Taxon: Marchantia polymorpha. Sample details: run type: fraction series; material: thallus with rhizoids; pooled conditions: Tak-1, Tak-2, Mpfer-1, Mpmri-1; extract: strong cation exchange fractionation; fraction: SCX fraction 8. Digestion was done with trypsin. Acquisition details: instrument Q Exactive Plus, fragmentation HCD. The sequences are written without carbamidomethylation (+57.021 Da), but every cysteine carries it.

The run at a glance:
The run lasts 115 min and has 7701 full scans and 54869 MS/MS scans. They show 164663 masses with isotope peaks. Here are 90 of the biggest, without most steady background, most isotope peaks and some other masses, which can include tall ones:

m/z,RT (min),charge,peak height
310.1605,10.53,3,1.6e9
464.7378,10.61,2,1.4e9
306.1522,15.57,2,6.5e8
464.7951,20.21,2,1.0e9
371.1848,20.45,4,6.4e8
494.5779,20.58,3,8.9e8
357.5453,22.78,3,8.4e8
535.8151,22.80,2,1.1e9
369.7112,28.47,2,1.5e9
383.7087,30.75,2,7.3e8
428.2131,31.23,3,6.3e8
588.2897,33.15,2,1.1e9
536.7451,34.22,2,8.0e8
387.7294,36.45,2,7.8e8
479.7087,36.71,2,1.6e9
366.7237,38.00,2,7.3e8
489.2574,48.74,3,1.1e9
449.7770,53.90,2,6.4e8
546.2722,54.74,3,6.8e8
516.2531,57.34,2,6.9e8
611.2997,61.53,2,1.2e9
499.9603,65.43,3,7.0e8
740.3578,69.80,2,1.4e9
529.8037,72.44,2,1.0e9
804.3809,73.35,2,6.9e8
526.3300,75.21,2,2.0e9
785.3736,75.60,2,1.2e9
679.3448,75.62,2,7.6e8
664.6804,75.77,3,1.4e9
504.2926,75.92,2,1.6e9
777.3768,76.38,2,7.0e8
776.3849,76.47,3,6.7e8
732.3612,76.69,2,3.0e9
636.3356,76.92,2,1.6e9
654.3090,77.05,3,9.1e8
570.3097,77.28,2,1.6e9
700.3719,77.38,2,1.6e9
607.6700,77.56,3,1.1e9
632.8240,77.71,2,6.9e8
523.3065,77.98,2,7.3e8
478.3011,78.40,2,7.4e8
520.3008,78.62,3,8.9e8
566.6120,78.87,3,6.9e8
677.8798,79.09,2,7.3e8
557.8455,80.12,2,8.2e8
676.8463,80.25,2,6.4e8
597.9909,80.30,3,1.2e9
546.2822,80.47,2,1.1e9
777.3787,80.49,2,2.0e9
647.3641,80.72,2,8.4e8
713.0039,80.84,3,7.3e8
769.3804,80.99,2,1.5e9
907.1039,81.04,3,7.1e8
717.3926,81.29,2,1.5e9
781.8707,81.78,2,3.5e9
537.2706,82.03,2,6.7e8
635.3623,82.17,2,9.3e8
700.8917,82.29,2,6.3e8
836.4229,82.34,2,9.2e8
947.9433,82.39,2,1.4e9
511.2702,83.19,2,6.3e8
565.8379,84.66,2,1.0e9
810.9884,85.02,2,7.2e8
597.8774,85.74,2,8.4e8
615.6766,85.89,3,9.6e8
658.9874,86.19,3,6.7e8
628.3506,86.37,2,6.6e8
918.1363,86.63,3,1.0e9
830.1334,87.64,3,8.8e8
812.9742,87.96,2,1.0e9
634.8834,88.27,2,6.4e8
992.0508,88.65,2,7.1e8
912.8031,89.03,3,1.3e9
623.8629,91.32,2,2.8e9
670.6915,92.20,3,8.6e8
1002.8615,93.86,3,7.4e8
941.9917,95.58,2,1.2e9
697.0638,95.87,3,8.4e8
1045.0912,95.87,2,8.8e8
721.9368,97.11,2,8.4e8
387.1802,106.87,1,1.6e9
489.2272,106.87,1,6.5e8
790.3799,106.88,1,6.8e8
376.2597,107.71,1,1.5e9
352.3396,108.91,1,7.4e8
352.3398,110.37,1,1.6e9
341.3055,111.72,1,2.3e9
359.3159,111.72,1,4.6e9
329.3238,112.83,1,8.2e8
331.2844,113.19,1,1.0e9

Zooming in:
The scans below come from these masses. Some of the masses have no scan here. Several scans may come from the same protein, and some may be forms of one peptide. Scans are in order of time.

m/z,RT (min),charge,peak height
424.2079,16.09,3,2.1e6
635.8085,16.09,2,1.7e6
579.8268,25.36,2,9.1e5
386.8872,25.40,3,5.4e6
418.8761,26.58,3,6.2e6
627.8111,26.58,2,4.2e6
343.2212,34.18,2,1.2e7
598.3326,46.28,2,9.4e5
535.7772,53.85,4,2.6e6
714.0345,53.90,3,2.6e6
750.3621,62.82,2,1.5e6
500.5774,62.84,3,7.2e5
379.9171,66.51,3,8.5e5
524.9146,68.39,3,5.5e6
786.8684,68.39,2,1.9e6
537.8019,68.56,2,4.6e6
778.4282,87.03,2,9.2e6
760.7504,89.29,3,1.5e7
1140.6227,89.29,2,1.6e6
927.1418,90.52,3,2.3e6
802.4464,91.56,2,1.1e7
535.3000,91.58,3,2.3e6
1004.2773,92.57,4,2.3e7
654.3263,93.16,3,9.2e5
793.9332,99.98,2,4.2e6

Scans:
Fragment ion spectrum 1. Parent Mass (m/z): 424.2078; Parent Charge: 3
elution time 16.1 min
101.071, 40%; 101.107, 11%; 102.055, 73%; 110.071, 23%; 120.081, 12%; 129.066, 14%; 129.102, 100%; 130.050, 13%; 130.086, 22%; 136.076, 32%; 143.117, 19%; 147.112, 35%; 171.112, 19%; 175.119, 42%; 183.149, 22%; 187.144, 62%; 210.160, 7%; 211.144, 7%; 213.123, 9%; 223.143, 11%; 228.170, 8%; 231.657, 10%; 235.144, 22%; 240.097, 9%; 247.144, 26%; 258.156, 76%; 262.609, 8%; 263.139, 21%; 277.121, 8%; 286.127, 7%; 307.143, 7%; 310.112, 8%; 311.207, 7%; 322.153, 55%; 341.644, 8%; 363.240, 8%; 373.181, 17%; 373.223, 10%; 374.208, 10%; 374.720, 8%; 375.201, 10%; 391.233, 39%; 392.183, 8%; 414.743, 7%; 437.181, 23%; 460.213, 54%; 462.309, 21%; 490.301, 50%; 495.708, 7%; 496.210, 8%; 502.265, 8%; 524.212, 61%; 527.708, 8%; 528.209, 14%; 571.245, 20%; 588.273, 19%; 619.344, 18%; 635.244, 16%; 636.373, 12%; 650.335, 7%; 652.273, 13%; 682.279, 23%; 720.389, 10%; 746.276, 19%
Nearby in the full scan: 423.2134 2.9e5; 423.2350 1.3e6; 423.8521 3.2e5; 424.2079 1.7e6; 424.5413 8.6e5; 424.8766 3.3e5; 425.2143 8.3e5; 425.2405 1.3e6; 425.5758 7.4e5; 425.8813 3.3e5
Best hit: KVYVEQSDM(ox)R [0.99]
From: Mg-protoporphyrin IX chelatase (AXG93_93s1460, A0A176WSA2)
Explained peaks:
175.119,y1
322.153,y2
437.181,y3
524.212,y4
262.609,y4++
652.273,y5
228.170,b2
391.233,b3
490.301,b4
619.344,b5
374.208,b6++
258.156,y2-CH4SO
373.181,y3-CH4SO
460.213,y4-CH4SO
588.273,y5-CH4SO
635.244,y5-NH3
210.160,b2-H2O
211.144,b2-NH3
373.223,b3-H2O
101.107,a1
363.240,a3
462.309,a4
392.183,int YVE
101.071,imm Q
102.055,imm E
136.076,imm Y

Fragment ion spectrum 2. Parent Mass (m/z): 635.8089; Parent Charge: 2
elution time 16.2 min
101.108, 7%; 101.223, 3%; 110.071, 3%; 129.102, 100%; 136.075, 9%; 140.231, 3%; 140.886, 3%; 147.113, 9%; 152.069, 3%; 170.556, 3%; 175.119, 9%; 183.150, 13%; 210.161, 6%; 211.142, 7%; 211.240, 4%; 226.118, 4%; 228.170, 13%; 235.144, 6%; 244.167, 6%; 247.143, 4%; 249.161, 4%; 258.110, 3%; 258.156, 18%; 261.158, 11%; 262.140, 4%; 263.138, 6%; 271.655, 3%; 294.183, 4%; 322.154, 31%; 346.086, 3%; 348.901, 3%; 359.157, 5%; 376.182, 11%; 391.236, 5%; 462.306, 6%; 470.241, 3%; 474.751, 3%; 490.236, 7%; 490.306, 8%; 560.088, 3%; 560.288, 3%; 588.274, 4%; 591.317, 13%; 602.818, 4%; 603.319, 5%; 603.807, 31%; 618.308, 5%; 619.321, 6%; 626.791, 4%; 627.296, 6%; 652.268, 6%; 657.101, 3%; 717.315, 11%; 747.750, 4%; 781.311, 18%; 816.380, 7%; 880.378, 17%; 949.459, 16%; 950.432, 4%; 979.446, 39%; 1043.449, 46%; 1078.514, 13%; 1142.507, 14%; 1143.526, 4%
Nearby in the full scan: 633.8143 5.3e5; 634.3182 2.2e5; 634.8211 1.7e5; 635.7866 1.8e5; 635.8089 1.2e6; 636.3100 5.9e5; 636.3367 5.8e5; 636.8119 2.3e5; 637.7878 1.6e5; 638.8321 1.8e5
The same neutral mass as scan 1, in a different charge state and at about the same time. Recurring here: that scan's b2, b3, b4, y1, y2 and y5.
Best hit: KVYVEQSDM(ox)R [0.99]
From: Mg-protoporphyrin IX chelatase (AXG93_93s1460, A0A176WSA2)
Explained peaks:
175.119,y1
322.154,y2
652.268,y5
781.311,y6
880.378,y7
1043.449,y8
1142.507,y9
228.170,b2
391.236,b3
490.306,b4
949.459,b8
258.156,y2-CH4SO
588.274,y5-CH4SO
717.315,y6-CH4SO
816.380,y7-CH4SO
979.446,y8-CH4SO
1078.514,y9-CH4SO
210.161,b2-H2O
211.142,b2-NH3
101.108,a1
462.306,a4
603.807,p-CH4SO++
626.791,p-H2O++
627.296,p-NH3++
136.075,imm Y

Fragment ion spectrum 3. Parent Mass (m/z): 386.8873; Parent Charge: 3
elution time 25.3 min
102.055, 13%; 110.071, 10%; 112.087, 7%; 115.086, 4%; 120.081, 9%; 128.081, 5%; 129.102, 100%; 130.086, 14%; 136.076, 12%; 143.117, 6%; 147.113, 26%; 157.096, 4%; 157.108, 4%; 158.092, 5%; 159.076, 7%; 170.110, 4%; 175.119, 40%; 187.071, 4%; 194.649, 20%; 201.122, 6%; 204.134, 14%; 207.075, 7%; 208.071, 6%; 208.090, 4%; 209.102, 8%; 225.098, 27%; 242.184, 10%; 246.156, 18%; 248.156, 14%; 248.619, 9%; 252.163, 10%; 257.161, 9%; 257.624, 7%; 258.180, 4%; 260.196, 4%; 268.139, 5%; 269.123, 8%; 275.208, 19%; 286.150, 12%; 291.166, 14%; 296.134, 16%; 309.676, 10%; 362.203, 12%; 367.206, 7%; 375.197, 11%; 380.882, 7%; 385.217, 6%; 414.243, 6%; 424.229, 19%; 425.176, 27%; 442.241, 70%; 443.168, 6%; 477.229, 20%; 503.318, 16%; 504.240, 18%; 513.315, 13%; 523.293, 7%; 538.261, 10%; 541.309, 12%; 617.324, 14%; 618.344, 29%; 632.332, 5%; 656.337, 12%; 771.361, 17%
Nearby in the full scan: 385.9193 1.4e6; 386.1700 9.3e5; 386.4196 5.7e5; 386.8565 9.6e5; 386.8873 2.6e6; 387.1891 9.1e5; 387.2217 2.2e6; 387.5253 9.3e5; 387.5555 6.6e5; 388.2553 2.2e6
Best hit: ERVGVDDLKK [0.99]
From: Mg-protoporphyrin IX chelatase (AXG93_93s1460, A0A176WSA2)
Explained peaks:
147.113,y1
275.208,y2
194.649,y3++
503.318,y4
252.163,y4++
618.344,y5
309.676,y5++
286.150,b2
385.217,b3
442.241,b4
541.309,b5
656.337,b6
771.361,b7
129.102,y1-H2O
130.086,y1-NH3
258.180,y2-NH3
268.139,b2-H2O
269.123,b2-NH3
367.206,b3-H2O
424.229,b4-H2O
523.293,b5-H2O
102.055,a1
414.243,a4
513.315,a5
380.882,p-H2O+++
112.087,imm R-NH3

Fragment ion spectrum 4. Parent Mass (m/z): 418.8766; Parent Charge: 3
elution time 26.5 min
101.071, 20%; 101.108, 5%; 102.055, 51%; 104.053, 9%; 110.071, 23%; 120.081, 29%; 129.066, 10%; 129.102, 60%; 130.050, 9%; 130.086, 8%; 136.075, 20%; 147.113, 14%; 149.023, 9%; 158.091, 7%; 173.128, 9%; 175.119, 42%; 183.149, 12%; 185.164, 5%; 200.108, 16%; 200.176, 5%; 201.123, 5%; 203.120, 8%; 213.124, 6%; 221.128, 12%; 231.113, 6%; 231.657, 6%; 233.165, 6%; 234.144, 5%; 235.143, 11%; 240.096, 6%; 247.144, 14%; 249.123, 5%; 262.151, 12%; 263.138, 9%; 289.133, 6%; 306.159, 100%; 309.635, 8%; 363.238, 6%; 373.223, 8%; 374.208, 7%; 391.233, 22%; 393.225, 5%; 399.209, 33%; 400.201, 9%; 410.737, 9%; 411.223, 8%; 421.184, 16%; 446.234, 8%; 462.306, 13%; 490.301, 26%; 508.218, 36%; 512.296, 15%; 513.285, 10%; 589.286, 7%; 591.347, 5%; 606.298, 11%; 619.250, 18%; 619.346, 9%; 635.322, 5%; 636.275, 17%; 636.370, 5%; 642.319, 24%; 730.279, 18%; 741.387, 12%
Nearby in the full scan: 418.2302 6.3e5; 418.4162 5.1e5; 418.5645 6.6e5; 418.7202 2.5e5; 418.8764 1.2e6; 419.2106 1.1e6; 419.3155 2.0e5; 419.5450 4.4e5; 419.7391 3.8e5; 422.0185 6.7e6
Against scan 1, the neutral mass is about 15.99 Da lighter. Shared peaks include scan 1's b3, b4, b5, b6++ and y1. Moved by the same mass: scan 1's y2 to 306.159, y3 to 421.184, y4 to 508.218, y5 to 636.275.
Best hit: KVYVEQSDMR [0.99]
From: Mg-protoporphyrin IX chelatase (AXG93_93s1460, A0A176WSA2)
Explained peaks:
175.119,y1
306.159,y2
421.184,y3
508.218,y4
636.275,y5
391.233,b3
490.301,b4
619.346,b5
374.208,b6++
158.091,y1-NH3
289.133,y2-NH3
619.250,y5-NH3
309.635,y5-H2O++
373.223,b3-H2O
101.108,a1
200.176,a2
363.238,a3
462.306,a4
591.347,a5
101.071,imm Q
102.055,imm E
104.053,imm M
136.075,imm Y

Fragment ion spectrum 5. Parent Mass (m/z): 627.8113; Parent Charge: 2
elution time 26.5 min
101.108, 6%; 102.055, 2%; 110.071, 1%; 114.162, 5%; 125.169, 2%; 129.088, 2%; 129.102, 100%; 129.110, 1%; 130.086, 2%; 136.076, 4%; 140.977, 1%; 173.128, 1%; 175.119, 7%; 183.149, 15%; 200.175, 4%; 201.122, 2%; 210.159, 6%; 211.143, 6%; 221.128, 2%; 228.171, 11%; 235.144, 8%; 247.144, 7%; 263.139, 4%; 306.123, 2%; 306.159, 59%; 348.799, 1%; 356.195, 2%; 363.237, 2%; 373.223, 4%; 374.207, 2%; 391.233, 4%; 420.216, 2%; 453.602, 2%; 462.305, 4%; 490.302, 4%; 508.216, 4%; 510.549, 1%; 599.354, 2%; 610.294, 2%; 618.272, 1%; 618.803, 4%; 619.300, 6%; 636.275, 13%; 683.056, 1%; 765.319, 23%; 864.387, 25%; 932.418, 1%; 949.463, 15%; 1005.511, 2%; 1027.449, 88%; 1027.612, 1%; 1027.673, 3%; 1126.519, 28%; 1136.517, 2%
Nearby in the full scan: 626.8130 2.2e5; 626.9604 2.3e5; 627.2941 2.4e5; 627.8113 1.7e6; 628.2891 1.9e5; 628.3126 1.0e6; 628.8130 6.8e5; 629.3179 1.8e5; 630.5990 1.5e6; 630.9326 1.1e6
Same neutral mass as scan 4, at another charge and at about the same time. Recurring here: scan 4's b3, b4, b6++, y1, y2, y4 and y5.
Best hit: KVYVEQSDMR [0.99]
From: Mg-protoporphyrin IX chelatase (AXG93_93s1460, A0A176WSA2)
Explained peaks:
175.119,y1
306.159,y2
508.216,y4
636.275,y5
765.319,y6
864.387,y7
1027.449,y8
1126.519,y9
228.171,b2
391.233,b3
490.302,b4
374.207,b6++
949.463,b8
618.272,y5-H2O
210.159,b2-H2O
211.143,b2-NH3
373.223,b3-H2O
101.108,a1
200.175,a2
363.237,a3
462.305,a4
618.803,p-H2O++
619.300,p-NH3++
235.144,int VY-CO
263.139,int VY
102.055,imm E
136.076,imm Y

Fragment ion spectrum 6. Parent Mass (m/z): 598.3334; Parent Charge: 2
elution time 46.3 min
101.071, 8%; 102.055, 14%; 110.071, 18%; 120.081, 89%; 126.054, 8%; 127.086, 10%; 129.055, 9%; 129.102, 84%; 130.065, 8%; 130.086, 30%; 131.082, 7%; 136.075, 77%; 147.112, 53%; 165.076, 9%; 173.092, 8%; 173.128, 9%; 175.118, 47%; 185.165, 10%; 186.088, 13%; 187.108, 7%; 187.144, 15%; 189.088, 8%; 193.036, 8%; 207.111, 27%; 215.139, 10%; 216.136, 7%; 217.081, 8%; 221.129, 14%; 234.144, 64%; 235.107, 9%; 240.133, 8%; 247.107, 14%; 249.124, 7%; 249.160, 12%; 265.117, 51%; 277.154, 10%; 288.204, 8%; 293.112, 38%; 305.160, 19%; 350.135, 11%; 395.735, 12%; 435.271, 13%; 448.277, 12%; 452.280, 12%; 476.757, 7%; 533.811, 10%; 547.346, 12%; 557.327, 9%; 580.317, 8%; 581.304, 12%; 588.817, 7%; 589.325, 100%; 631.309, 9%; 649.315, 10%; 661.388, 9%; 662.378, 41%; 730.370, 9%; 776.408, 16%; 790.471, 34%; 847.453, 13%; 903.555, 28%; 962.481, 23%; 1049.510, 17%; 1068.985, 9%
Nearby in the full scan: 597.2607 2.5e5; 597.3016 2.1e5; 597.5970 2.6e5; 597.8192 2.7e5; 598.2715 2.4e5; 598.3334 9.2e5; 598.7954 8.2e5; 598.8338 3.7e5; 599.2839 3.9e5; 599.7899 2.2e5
Best hit: EYLKDVTISK [0.99]
From: Mg-protoporphyrin IX chelatase (AXG93_93s1460, A0A176WSA2)
Explained peaks:
147.112,y1
234.144,y2
448.277,y4
547.346,y5
662.378,y6
790.471,y7
395.735,y7++
903.555,y8
452.280,y8++
533.811,y9++
293.112,b2
649.315,b5
129.102,y1-H2O
130.086,y1-NH3
216.136,y2-H2O
631.309,b5-H2O
730.370,b6-H2O
102.055,a1
265.117,a2
589.325,p-H2O++
187.144,int TI-CO
215.139,int TI
249.160,int YL-CO
277.154,int YL
136.075,imm Y

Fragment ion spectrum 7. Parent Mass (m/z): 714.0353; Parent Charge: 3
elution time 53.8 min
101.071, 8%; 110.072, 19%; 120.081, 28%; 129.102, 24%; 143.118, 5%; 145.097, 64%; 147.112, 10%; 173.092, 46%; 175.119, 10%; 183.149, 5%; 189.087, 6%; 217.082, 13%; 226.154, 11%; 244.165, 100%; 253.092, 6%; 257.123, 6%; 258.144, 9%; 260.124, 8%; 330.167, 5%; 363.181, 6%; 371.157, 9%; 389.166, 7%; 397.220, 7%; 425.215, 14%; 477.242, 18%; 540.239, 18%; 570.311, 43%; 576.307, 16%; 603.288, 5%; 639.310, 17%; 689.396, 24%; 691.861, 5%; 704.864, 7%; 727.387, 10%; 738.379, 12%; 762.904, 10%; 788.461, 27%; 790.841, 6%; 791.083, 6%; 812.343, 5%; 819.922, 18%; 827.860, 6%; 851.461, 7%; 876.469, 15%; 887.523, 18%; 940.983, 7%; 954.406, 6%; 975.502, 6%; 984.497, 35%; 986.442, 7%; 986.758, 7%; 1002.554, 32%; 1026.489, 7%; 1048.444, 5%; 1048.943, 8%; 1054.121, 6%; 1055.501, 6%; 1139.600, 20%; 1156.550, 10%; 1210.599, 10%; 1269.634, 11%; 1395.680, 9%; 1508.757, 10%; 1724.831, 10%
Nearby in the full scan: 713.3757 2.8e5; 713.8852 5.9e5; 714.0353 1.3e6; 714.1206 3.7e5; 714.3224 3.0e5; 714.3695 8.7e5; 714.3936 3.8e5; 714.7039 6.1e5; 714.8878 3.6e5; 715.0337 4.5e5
Best hit: TASELNAAILTSQSHEKDPK [0.99]
From: CTLH domain-containing protein (Mp_6g15330, A0AAF6BSA6)
Explained peaks:
147.112,y1
244.165,y2
1055.501,y9
1156.550,y10
1269.634,y11
691.861,y12++
727.387,y13++
762.904,y14++
819.922,y15++
876.469,y16++
940.983,y17++
984.497,y18++
173.092,b2
260.124,b3
389.166,b4
129.102,y1-H2O
226.154,y2-H2O
975.502,y18-H2O++
371.157,b4-H2O
145.097,a2
189.087,int TS
217.082,int SE
257.123,int NAA
258.144,int EK
330.167,int SEL
101.071,imm Q
110.072,imm H

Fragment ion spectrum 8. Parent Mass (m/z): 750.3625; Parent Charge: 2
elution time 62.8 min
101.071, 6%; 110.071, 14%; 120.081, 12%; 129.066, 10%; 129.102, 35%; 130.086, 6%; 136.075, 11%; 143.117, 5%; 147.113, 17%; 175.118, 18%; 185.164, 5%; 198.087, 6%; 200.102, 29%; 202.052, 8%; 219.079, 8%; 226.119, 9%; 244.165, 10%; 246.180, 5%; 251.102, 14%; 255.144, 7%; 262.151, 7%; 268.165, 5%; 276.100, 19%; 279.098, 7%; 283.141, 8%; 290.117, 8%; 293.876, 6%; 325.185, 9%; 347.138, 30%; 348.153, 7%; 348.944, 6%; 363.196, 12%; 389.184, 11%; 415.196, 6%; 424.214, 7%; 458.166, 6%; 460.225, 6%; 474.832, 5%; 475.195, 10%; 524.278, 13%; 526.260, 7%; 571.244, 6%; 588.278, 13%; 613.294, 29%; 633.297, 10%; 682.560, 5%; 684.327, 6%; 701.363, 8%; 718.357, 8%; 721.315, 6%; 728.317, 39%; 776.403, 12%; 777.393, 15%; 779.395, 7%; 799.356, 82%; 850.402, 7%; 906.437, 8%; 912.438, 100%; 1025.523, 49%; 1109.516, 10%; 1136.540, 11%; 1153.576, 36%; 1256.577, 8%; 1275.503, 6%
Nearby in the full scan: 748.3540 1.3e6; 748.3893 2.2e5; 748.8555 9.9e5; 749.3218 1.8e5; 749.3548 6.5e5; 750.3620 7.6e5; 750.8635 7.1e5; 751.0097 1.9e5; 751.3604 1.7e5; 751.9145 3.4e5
Best hit: GAAM(ox)QLLADSYTSR [0.99]
From: Mg-protoporphyrin IX chelatase (AXG93_93s1460, A0A176WSA2)
Explained peaks:
175.118,y1
262.151,y2
363.196,y3
526.260,y4
613.294,y5
728.317,y6
799.356,y7
912.438,y8
1025.523,y9
1153.576,y10
129.066,b2
200.102,b3
347.138,b4
475.195,b5
588.278,b6
701.363,b7
283.141,b4-CH4SO
458.166,b5-NH3
524.278,b6-CH4SO
101.071,a2
718.357,p-CH4SO++
219.079,int AM(ox)
251.102,int SY
276.100,int M(ox)Q
290.117,int AAM(ox)
389.184,int M(ox)QL
136.075,imm Y

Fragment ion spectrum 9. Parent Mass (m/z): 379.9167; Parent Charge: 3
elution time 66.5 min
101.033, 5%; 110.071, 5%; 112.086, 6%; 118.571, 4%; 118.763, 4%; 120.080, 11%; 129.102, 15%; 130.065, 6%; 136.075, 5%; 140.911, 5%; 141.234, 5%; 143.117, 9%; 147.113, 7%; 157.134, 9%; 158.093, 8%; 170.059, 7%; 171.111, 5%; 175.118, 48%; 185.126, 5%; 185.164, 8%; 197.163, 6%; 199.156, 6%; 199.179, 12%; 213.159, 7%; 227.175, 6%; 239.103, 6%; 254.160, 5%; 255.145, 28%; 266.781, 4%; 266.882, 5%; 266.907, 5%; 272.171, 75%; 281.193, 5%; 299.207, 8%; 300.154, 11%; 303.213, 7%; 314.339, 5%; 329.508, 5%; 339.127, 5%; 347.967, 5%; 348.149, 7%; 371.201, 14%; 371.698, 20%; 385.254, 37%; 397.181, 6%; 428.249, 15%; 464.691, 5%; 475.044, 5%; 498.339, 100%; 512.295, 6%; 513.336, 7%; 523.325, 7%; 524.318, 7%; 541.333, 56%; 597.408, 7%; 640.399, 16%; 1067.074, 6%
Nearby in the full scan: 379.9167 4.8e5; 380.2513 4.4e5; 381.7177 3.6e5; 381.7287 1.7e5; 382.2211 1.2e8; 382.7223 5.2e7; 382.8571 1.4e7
Best hit: KAVELVIIPR [0.99]
From: Mg-protoporphyrin IX chelatase (AXG93_93s1460, A0A176WSA2)
Explained peaks:
175.118,y1
272.171,y2
385.254,y3
498.339,y4
597.408,y5
299.207,b3
428.249,b4
541.333,b5
640.399,b6
158.093,y1-NH3
254.160,y2-H2O
255.145,y2-NH3
523.325,b5-H2O
513.336,a5
143.117,int AV-CO
171.111,int AV
185.164,int LV-CO
199.179,int II-CO
213.159,int LV
227.175,int II
300.154,int AVE
112.086,imm R-NH3

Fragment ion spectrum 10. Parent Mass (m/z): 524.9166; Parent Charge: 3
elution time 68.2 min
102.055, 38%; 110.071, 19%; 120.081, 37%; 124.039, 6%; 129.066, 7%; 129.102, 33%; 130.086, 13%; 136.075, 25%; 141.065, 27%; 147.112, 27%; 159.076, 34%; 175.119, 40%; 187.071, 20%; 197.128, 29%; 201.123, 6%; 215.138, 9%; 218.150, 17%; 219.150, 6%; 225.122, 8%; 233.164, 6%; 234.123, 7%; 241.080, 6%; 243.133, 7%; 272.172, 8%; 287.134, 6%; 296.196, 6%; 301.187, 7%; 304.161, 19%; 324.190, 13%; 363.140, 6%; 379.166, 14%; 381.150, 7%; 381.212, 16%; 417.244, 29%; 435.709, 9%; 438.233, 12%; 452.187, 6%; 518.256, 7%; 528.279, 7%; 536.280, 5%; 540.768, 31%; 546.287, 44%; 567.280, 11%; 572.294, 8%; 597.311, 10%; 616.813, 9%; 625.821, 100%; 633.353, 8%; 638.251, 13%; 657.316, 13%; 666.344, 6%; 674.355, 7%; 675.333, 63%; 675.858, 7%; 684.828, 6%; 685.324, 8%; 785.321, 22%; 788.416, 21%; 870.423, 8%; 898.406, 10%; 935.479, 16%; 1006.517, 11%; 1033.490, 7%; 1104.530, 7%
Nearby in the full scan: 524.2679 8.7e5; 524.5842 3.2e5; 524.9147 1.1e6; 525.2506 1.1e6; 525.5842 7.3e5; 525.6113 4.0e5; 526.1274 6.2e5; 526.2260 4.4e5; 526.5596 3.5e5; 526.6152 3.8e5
Best hit: GEENHAFLEELER [0.99]
From: CTLH domain-containing protein (Mp_6g15330, A0AAF6BSA6)
Explained peaks:
175.119,y1
304.161,y2
417.244,y3
546.287,y4
675.333,y5
788.416,y6
935.479,y7
1006.517,y8
572.294,y9++
187.071,b2
638.251,b6
785.321,b7
898.406,b8
287.134,y2-NH3
528.279,y4-H2O
657.316,y5-H2O
684.828,y11-H2O++
685.324,y11-NH3++
159.076,a2
215.138,int LE-CO
225.122,int LE-H2O
243.133,int LE
363.140,int ENH-H2O
381.150,int ENH
452.187,int ENHA
102.055,imm E
110.071,imm H
120.081,imm F

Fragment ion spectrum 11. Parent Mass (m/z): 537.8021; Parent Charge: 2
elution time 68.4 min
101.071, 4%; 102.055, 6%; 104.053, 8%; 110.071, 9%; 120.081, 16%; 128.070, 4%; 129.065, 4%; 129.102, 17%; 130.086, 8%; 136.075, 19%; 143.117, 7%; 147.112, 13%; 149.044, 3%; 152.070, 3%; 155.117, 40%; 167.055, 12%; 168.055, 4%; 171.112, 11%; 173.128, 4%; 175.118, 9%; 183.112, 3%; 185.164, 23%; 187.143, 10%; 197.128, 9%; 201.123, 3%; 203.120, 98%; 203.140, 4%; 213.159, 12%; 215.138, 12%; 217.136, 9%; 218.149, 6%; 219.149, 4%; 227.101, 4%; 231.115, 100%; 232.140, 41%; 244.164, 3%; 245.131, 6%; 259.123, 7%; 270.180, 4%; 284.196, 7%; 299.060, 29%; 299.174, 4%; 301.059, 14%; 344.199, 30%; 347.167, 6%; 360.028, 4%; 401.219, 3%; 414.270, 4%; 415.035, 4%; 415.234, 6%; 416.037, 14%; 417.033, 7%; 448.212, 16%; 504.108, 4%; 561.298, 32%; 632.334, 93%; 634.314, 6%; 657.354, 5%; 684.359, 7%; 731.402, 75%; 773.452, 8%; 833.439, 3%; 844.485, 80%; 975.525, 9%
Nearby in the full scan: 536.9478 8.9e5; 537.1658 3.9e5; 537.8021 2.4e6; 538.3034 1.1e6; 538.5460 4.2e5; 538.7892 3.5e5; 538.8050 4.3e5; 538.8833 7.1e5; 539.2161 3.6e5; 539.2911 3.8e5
Best hit: VMIVAITDGR [0.99]
From: Mg-protoporphyrin IX chelatase (AXG93_93s1460, A0A176WSA2)
Explained peaks:
175.118,y1
232.140,y2
347.167,y3
448.212,y4
561.298,y5
632.334,y6
731.402,y7
844.485,y8
975.525,y9
231.115,b2
344.199,b3
203.120,a2
143.117,int VA-CO
171.112,int VA
185.164,int IV-CO
187.143,int IT-CO
197.128,int IT-H2O
213.159,int IV
215.138,int IT
217.136,int MI-CO
245.131,int MI
284.196,int IVA
415.234,int MIVA
104.053,imm M

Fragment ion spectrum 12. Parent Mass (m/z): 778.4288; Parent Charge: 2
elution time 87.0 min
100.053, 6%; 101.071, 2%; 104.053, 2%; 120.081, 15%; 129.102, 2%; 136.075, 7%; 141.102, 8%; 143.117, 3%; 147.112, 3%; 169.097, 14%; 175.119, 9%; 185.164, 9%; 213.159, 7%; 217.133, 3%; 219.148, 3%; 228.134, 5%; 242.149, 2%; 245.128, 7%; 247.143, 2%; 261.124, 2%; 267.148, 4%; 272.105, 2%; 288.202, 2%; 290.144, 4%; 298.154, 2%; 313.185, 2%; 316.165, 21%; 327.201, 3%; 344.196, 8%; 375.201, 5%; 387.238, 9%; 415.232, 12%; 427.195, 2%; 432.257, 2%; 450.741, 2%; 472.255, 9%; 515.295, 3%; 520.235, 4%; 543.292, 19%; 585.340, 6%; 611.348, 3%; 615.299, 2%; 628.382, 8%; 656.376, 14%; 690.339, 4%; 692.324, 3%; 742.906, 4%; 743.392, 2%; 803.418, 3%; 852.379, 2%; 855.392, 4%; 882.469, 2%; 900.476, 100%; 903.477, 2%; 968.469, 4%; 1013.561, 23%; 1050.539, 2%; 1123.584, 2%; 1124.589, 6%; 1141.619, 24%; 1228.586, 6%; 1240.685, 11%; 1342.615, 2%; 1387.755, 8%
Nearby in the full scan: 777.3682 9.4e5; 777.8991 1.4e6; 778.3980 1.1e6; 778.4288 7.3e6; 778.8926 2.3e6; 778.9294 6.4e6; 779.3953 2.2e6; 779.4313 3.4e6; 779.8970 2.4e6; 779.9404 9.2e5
Best hit: APFVQIPLGITEDR [0.99]
From: Mg-protoporphyrin IX chelatase (AXG93_93s1460, A0A176WSA2)
Explained peaks:
175.119,y1
290.144,y2
520.235,y4
690.339,y6
803.418,y7
900.476,y8
450.741,y8++
1013.561,y9
1141.619,y10
1240.685,y11
1387.755,y12
742.906,y13++
169.097,b2
316.165,b3
415.232,b4
543.292,b5
656.376,b6
882.469,y8-H2O
1124.589,y10-NH3
298.154,b3-H2O
141.102,a2
387.238,a4
515.295,a5
628.382,a6
217.133,int PF-CO
219.148,int FV-CO
228.134,int VQ
242.149,int QI
245.128,int PF
247.143,int FV
344.196,int PFV
375.201,int FVQ
472.255,int PFVQ
585.340,int PFVQI
101.071,imm Q
120.081,imm F
Likely interfering peptide: VINPYLYAEDVMK, charge 2, m/z 777.90; its peaks: y1 147.112, b2 213.159, b3 327.201, y6 692.324, y7 855.392, y8 968.469, y10 1228.586

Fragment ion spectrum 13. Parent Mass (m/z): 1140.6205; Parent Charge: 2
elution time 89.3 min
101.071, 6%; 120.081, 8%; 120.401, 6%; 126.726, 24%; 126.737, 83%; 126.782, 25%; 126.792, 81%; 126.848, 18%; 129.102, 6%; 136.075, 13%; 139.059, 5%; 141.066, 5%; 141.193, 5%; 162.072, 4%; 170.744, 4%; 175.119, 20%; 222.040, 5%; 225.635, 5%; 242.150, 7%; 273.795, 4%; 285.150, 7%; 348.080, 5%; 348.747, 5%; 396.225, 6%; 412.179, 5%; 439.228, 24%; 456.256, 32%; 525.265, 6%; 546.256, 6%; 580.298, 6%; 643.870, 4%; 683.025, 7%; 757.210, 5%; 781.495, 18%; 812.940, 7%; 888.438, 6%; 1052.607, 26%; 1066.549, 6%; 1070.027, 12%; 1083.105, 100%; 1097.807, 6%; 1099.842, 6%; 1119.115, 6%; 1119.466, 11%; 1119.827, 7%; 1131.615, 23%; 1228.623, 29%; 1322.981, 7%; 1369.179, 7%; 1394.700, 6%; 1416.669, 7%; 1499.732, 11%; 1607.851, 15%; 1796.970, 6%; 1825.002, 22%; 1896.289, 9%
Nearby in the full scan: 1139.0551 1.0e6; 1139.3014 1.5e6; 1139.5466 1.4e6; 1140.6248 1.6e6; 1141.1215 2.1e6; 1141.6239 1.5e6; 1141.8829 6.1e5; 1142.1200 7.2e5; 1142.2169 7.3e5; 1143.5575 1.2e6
Best hit: DQVSIIPFRGDAAEVLLPPSR [0.90]
From: Mg-protoporphyrin IX chelatase (AXG93_93s1460, A0A176WSA2)
Explained peaks:
175.119,y1
456.256,y4
781.495,y7
1052.607,y10
812.940,y15++
1083.105,y20++
1228.623,b11
1499.732,b14
1825.002,b17
439.228,y4-NH3
1607.851,y15-NH3
412.179,b4-H2O
525.265,b5-H2O
1131.615,p-H2O++
101.071,imm Q
120.081,imm F

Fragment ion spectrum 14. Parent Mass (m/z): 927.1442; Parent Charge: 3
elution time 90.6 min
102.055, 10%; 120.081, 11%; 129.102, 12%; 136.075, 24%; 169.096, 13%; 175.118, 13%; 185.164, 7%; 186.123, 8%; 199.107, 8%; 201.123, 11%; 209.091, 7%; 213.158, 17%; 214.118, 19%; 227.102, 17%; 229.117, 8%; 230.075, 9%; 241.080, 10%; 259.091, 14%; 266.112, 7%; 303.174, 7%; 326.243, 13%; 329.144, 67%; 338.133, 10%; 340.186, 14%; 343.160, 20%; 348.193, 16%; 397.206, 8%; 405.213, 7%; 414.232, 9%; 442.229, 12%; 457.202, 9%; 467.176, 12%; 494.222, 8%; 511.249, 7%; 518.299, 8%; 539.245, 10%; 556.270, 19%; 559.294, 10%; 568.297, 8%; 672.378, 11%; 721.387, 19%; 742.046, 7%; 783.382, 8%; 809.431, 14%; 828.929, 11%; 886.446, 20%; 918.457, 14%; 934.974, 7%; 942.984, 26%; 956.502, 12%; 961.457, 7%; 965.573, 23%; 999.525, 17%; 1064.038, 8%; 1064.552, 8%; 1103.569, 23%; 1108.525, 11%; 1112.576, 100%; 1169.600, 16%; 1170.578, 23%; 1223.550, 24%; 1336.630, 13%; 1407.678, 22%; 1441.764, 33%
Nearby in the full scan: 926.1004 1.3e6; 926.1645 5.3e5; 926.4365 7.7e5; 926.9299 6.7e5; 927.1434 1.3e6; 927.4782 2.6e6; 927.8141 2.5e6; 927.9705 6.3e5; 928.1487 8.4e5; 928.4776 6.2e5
Best hit: VNDLNPEILDTNPQLFFHLQQQR [0.99]
From: CTLH domain-containing protein (Mp_6g15330, A0AAF6BSA6)
Explained peaks:
175.118,y1
303.174,y2
559.294,y4
672.378,y5
809.431,y6
956.502,y7
1103.569,y8
1441.764,y11
721.387,y11++
828.929,y13++
886.446,y14++
942.984,y15++
999.525,y16++
1064.038,y17++
1112.576,y18++
1169.600,y19++
214.118,b2
329.144,b3
442.229,b4
556.270,b5
539.245,b5-NH3
186.123,a2
414.232,a4
199.107,int PE-CO
201.123,int DL-CO
209.091,int PE-H2O
227.102,int PE
229.117,int DL
230.075,int ND
340.186,int PEI
343.160,int NDL
457.202,int NDLN
568.297,int PEILD
102.055,imm E
120.081,imm F
Likely interfering peptide: LAYVAIDFEQELDTAR, charge 2, m/z 927.47; its peaks: b3 348.193, b5 518.299, y8 961.457, y9 1108.525, y10 1223.550, y11 1336.630

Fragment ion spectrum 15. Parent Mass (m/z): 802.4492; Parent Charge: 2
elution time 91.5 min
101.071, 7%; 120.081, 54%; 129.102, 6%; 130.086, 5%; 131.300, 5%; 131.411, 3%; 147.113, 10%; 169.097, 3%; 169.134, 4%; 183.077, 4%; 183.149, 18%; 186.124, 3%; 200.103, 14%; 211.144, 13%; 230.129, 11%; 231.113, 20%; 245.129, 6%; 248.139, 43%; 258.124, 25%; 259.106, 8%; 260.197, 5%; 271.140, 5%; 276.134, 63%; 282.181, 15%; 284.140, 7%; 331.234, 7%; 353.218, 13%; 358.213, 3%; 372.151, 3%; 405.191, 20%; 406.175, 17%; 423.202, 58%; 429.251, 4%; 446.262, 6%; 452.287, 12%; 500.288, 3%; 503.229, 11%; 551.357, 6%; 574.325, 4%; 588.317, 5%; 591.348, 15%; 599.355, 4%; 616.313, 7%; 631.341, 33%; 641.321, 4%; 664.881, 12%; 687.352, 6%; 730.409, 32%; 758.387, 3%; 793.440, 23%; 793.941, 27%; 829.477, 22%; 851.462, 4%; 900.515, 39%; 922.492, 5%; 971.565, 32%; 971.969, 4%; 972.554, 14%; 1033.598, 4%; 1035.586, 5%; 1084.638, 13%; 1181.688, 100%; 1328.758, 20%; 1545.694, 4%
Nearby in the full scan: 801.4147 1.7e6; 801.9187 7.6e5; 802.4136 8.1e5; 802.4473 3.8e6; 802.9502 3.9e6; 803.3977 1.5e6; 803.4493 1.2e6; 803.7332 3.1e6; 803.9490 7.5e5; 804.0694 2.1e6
Best hit: QFFPLAAVVGQDAIK [0.99]
From: Mg-protoporphyrin IX chelatase (AXG93_93s1460, A0A176WSA2)
Explained peaks:
147.113,y1
260.197,y2
331.234,y3
446.262,y4
574.325,y5
631.341,y6
730.409,y7
829.477,y8
900.515,y9
1084.638,y11
1181.688,y12
591.348,y12++
1328.758,y13
664.881,y13++
276.134,b2
423.202,b3
129.102,y1-H2O
130.086,y1-NH3
258.124,b2-H2O
259.106,b2-NH3
405.191,b3-H2O
406.175,b3-NH3
503.229,b4-NH3
616.313,b5-NH3
687.352,b6-NH3
758.387,b7-NH3
101.071,a1
248.139,a2
793.440,p-H2O++
183.149,int PL-CO
211.144,int PL
245.129,int FP
282.181,int PLA
353.218,int PLAA
358.213,int FPL
372.151,int GQDA
429.251,int FPLA
452.287,int PLAAV
551.357,int PLAAVV
120.081,imm F
793.941,p-H2O++ isotope

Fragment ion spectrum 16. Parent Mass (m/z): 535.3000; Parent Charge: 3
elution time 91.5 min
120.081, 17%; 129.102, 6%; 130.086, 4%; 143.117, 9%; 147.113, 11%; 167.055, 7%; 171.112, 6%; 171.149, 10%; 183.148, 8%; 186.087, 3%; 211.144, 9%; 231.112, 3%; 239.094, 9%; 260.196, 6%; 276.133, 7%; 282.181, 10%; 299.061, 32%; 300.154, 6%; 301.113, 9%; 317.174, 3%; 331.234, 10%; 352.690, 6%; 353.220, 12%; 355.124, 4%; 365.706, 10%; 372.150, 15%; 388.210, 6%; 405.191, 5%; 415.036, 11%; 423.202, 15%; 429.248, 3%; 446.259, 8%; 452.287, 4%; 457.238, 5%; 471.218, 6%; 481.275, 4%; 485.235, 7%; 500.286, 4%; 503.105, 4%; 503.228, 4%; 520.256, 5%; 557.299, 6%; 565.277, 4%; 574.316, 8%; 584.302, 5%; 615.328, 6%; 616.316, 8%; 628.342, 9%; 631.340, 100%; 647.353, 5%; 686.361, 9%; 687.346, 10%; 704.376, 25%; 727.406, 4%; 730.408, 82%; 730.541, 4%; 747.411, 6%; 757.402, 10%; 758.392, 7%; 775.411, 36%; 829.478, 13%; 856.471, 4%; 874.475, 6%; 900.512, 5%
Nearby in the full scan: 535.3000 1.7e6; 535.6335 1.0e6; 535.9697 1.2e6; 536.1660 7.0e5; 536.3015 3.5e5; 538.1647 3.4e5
Same neutral mass as scan 15, at another charge and at about the same time. Recurring here: that scan's y2, y3, y4, y5, y6, y7, y8 and y9.
Best hit: QFFPLAAVVGQDAIK [0.99]
From: Mg-protoporphyrin IX chelatase (AXG93_93s1460, A0A176WSA2)
Explained peaks:
147.113,y1
260.196,y2
331.234,y3
446.259,y4
574.316,y5
631.340,y6
730.408,y7
365.706,y7++
829.478,y8
900.512,y9
276.133,b2
423.202,b3
520.256,b4
704.376,b6
775.411,b7
874.475,b8
129.102,y1-H2O
130.086,y1-NH3
405.191,b3-H2O
503.228,b4-NH3
615.328,b5-H2O
616.316,b5-NH3
686.361,b6-H2O
687.346,b6-NH3
757.402,b7-H2O
758.392,b7-NH3
856.471,b8-H2O
143.117,int AV-CO
171.112,int AV
183.148,int PL-CO
186.087,int GQ
211.144,int PL
282.181,int PLA
300.154,int DAI
301.113,int GQD
353.220,int PLAA
372.150,int GQDA
429.248,int FPLA
452.287,int PLAAV
120.081,imm F

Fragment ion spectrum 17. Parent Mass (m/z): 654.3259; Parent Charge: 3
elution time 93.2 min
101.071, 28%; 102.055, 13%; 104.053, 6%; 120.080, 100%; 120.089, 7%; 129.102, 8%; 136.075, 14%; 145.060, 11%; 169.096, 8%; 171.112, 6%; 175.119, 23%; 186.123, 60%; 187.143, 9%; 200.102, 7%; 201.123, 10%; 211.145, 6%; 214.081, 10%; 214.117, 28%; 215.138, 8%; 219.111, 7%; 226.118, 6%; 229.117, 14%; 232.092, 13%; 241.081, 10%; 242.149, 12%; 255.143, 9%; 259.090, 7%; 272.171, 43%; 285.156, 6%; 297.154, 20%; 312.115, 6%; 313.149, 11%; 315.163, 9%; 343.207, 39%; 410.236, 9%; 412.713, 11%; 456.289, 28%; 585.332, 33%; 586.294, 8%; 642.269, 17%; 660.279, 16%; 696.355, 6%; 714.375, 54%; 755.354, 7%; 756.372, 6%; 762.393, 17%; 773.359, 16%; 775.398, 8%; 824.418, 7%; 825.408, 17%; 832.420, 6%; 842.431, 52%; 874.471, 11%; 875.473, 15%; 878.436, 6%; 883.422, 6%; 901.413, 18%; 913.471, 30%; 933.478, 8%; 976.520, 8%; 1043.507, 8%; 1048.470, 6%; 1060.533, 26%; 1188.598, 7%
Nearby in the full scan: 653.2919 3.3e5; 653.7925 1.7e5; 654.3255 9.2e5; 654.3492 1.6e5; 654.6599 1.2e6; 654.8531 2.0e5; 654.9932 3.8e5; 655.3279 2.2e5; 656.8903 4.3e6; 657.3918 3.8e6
Best hit: SGSVEEALQFAQEELAPR [0.99]
From: CTLH domain-containing protein (Mp_6g15330, A0AAF6BSA6)
Explained peaks:
175.119,y1
272.171,y2
343.207,y3
456.289,y4
585.332,y5
714.375,y6
842.431,y7
913.471,y8
1060.533,y9
1188.598,y10
145.060,b2
232.092,b3
660.279,b7
773.359,b8
901.413,b9
255.143,y2-NH3
696.355,y6-H2O
824.418,y7-H2O
825.408,y7-NH3
412.713,y7-H2O++
1043.507,y9-NH3
586.294,y10-NH3++
214.081,b3-H2O
313.149,b4-H2O
642.269,b7-H2O
755.354,b8-H2O
883.422,b9-H2O
169.096,int AP
200.102,int AQ
201.123,int VE-CO
219.111,int FA
229.117,int VE
241.081,int EE-H2O
242.149,int LQ
259.090,int EE
101.071,imm Q
102.055,imm E
120.080,imm F

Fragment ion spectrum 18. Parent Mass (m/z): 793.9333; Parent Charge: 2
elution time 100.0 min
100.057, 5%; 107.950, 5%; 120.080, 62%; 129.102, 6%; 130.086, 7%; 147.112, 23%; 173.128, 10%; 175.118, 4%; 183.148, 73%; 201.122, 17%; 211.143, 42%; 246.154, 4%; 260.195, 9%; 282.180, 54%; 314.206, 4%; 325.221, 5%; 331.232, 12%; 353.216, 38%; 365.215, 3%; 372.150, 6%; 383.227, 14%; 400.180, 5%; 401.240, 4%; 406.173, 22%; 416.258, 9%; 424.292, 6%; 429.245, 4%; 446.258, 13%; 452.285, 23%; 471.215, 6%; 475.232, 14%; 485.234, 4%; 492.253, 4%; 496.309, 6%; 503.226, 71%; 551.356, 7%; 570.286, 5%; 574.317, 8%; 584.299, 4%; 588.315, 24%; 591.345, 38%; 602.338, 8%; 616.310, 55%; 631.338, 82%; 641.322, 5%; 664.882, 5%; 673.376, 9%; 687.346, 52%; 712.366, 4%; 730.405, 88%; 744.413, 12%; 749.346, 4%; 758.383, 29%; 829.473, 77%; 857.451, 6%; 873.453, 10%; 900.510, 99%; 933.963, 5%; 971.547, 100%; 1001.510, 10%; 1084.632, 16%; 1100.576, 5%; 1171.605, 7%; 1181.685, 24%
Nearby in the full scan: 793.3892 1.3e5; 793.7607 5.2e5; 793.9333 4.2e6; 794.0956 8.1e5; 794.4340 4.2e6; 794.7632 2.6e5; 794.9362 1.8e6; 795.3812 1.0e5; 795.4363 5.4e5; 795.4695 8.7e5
Compared with scan 16, the neutral mass is about 17.03 Da lighter. Recurring here: scan 16's y2, y3, y4, y5, y6, y7, y8 and y9. Shifted by that mass: scan 16's b3 to 406.173, b4 to 503.226, b6 to 687.346, b7 to 758.383, b8 to 857.451.
Best hit: (pyro)-QFFPLAAVVGQDAIK [0.99]
From: Mg-protoporphyrin IX chelatase (AXG93_93s1460, A0A176WSA2)
Explained peaks:
147.112,y1
260.195,y2
331.232,y3
446.258,y4
574.317,y5
631.338,y6
730.405,y7
829.473,y8
900.510,y9
971.547,y10
1084.632,y11
1181.685,y12
591.345,y12++
664.882,y13++
406.173,b3
503.226,b4
616.310,b5
687.346,b6
758.383,b7
857.451,b8
129.102,y1-H2O
130.086,y1-NH3
314.206,y3-NH3
475.232,a4
588.315,a5
183.148,int PL-CO
211.143,int PL
282.180,int PLA
353.216,int PLAA
372.150,int GQDA
400.180,int VGQD
429.245,int FPLA
452.285,int PLAAV
551.356,int PLAAVV
120.080,imm F
Likely interfering peptide: TVISIPNGPSELAVQEAAWGLAR, charge 3, m/z 793.76; its peaks: y1 175.118, b2 201.122, y2 246.154, b4 401.240, y4 416.258, y5 602.338, y6 673.376, y7 744.413, y8 873.453, y9 1001.510, y10 1100.576

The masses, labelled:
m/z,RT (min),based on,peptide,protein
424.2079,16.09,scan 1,KVYVEQSDM(ox)R,Mg-protoporphyrin IX chelatase (A0A176WSA2)
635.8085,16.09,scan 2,KVYVEQSDM(ox)R,Mg-protoporphyrin IX chelatase (A0A176WSA2)
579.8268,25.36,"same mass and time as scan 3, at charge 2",ERVGVDDLKK,Mg-protoporphyrin IX chelatase (A0A176WSA2)
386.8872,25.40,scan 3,ERVGVDDLKK,Mg-protoporphyrin IX chelatase (A0A176WSA2)
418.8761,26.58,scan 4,KVYVEQSDMR,Mg-protoporphyrin IX chelatase (A0A176WSA2)
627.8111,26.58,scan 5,KVYVEQSDMR,Mg-protoporphyrin IX chelatase (A0A176WSA2)
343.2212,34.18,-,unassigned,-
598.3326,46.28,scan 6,EYLKDVTISK,Mg-protoporphyrin IX chelatase (A0A176WSA2)
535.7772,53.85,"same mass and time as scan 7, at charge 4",TASELNAAILTSQSHEKDPK,CTLH domain-containing protein (A0AAF6BSA6)
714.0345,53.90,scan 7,TASELNAAILTSQSHEKDPK,CTLH domain-containing protein (A0AAF6BSA6)
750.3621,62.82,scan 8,GAAM(ox)QLLADSYTSR,Mg-protoporphyrin IX chelatase (A0A176WSA2)
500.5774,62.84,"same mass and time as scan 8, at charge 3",GAAM(ox)QLLADSYTSR,Mg-protoporphyrin IX chelatase (A0A176WSA2)
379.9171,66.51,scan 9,KAVELVIIPR,Mg-protoporphyrin IX chelatase (A0A176WSA2)
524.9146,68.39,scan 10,GEENHAFLEELER,CTLH domain-containing protein (A0AAF6BSA6)
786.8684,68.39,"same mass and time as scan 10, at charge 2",GEENHAFLEELER,CTLH domain-containing protein (A0AAF6BSA6)
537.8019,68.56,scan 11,VMIVAITDGR,Mg-protoporphyrin IX chelatase (A0A176WSA2)
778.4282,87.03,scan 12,APFVQIPLGITEDR,Mg-protoporphyrin IX chelatase (A0A176WSA2)
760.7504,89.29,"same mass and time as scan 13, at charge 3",DQVSIIPFRGDAAEVLLPPSR,Mg-protoporphyrin IX chelatase (A0A176WSA2)
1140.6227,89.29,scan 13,DQVSIIPFRGDAAEVLLPPSR,Mg-protoporphyrin IX chelatase (A0A176WSA2)
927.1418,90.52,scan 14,VNDLNPEILDTNPQLFFHLQQQR,CTLH domain-containing protein (A0AAF6BSA6)
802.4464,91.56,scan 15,QFFPLAAVVGQDAIK,Mg-protoporphyrin IX chelatase (A0A176WSA2)
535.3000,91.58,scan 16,QFFPLAAVVGQDAIK,Mg-protoporphyrin IX chelatase (A0A176WSA2)
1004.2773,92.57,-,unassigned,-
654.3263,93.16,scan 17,SGSVEEALQFAQEELAPR,CTLH domain-containing protein (A0AAF6BSA6)
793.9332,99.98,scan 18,(pyro)-QFFPLAAVVGQDAIK,Mg-protoporphyrin IX chelatase (A0A176WSA2)

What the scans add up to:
- Scans 1, 2, 3, 4, 5, 6, 8, 9, 11, 12, 13, 15, 16 and 18: 9 peptides of Mg-protoporphyrin IX chelatase (AXG93_93s1460, A0A176WSA2). These scans cover residues 92-106, 186-199, 343-352, 390-408, 550-559, 591-625 and 668-677 of its 773 residues.
- Scans 7, 10, 14 and 17: 4 peptides of CTLH domain-containing protein (Mp_6g15330, A0AAF6BSA6). These scans cover residues 84-106, 113-143 and 170-189 of its 226 residues.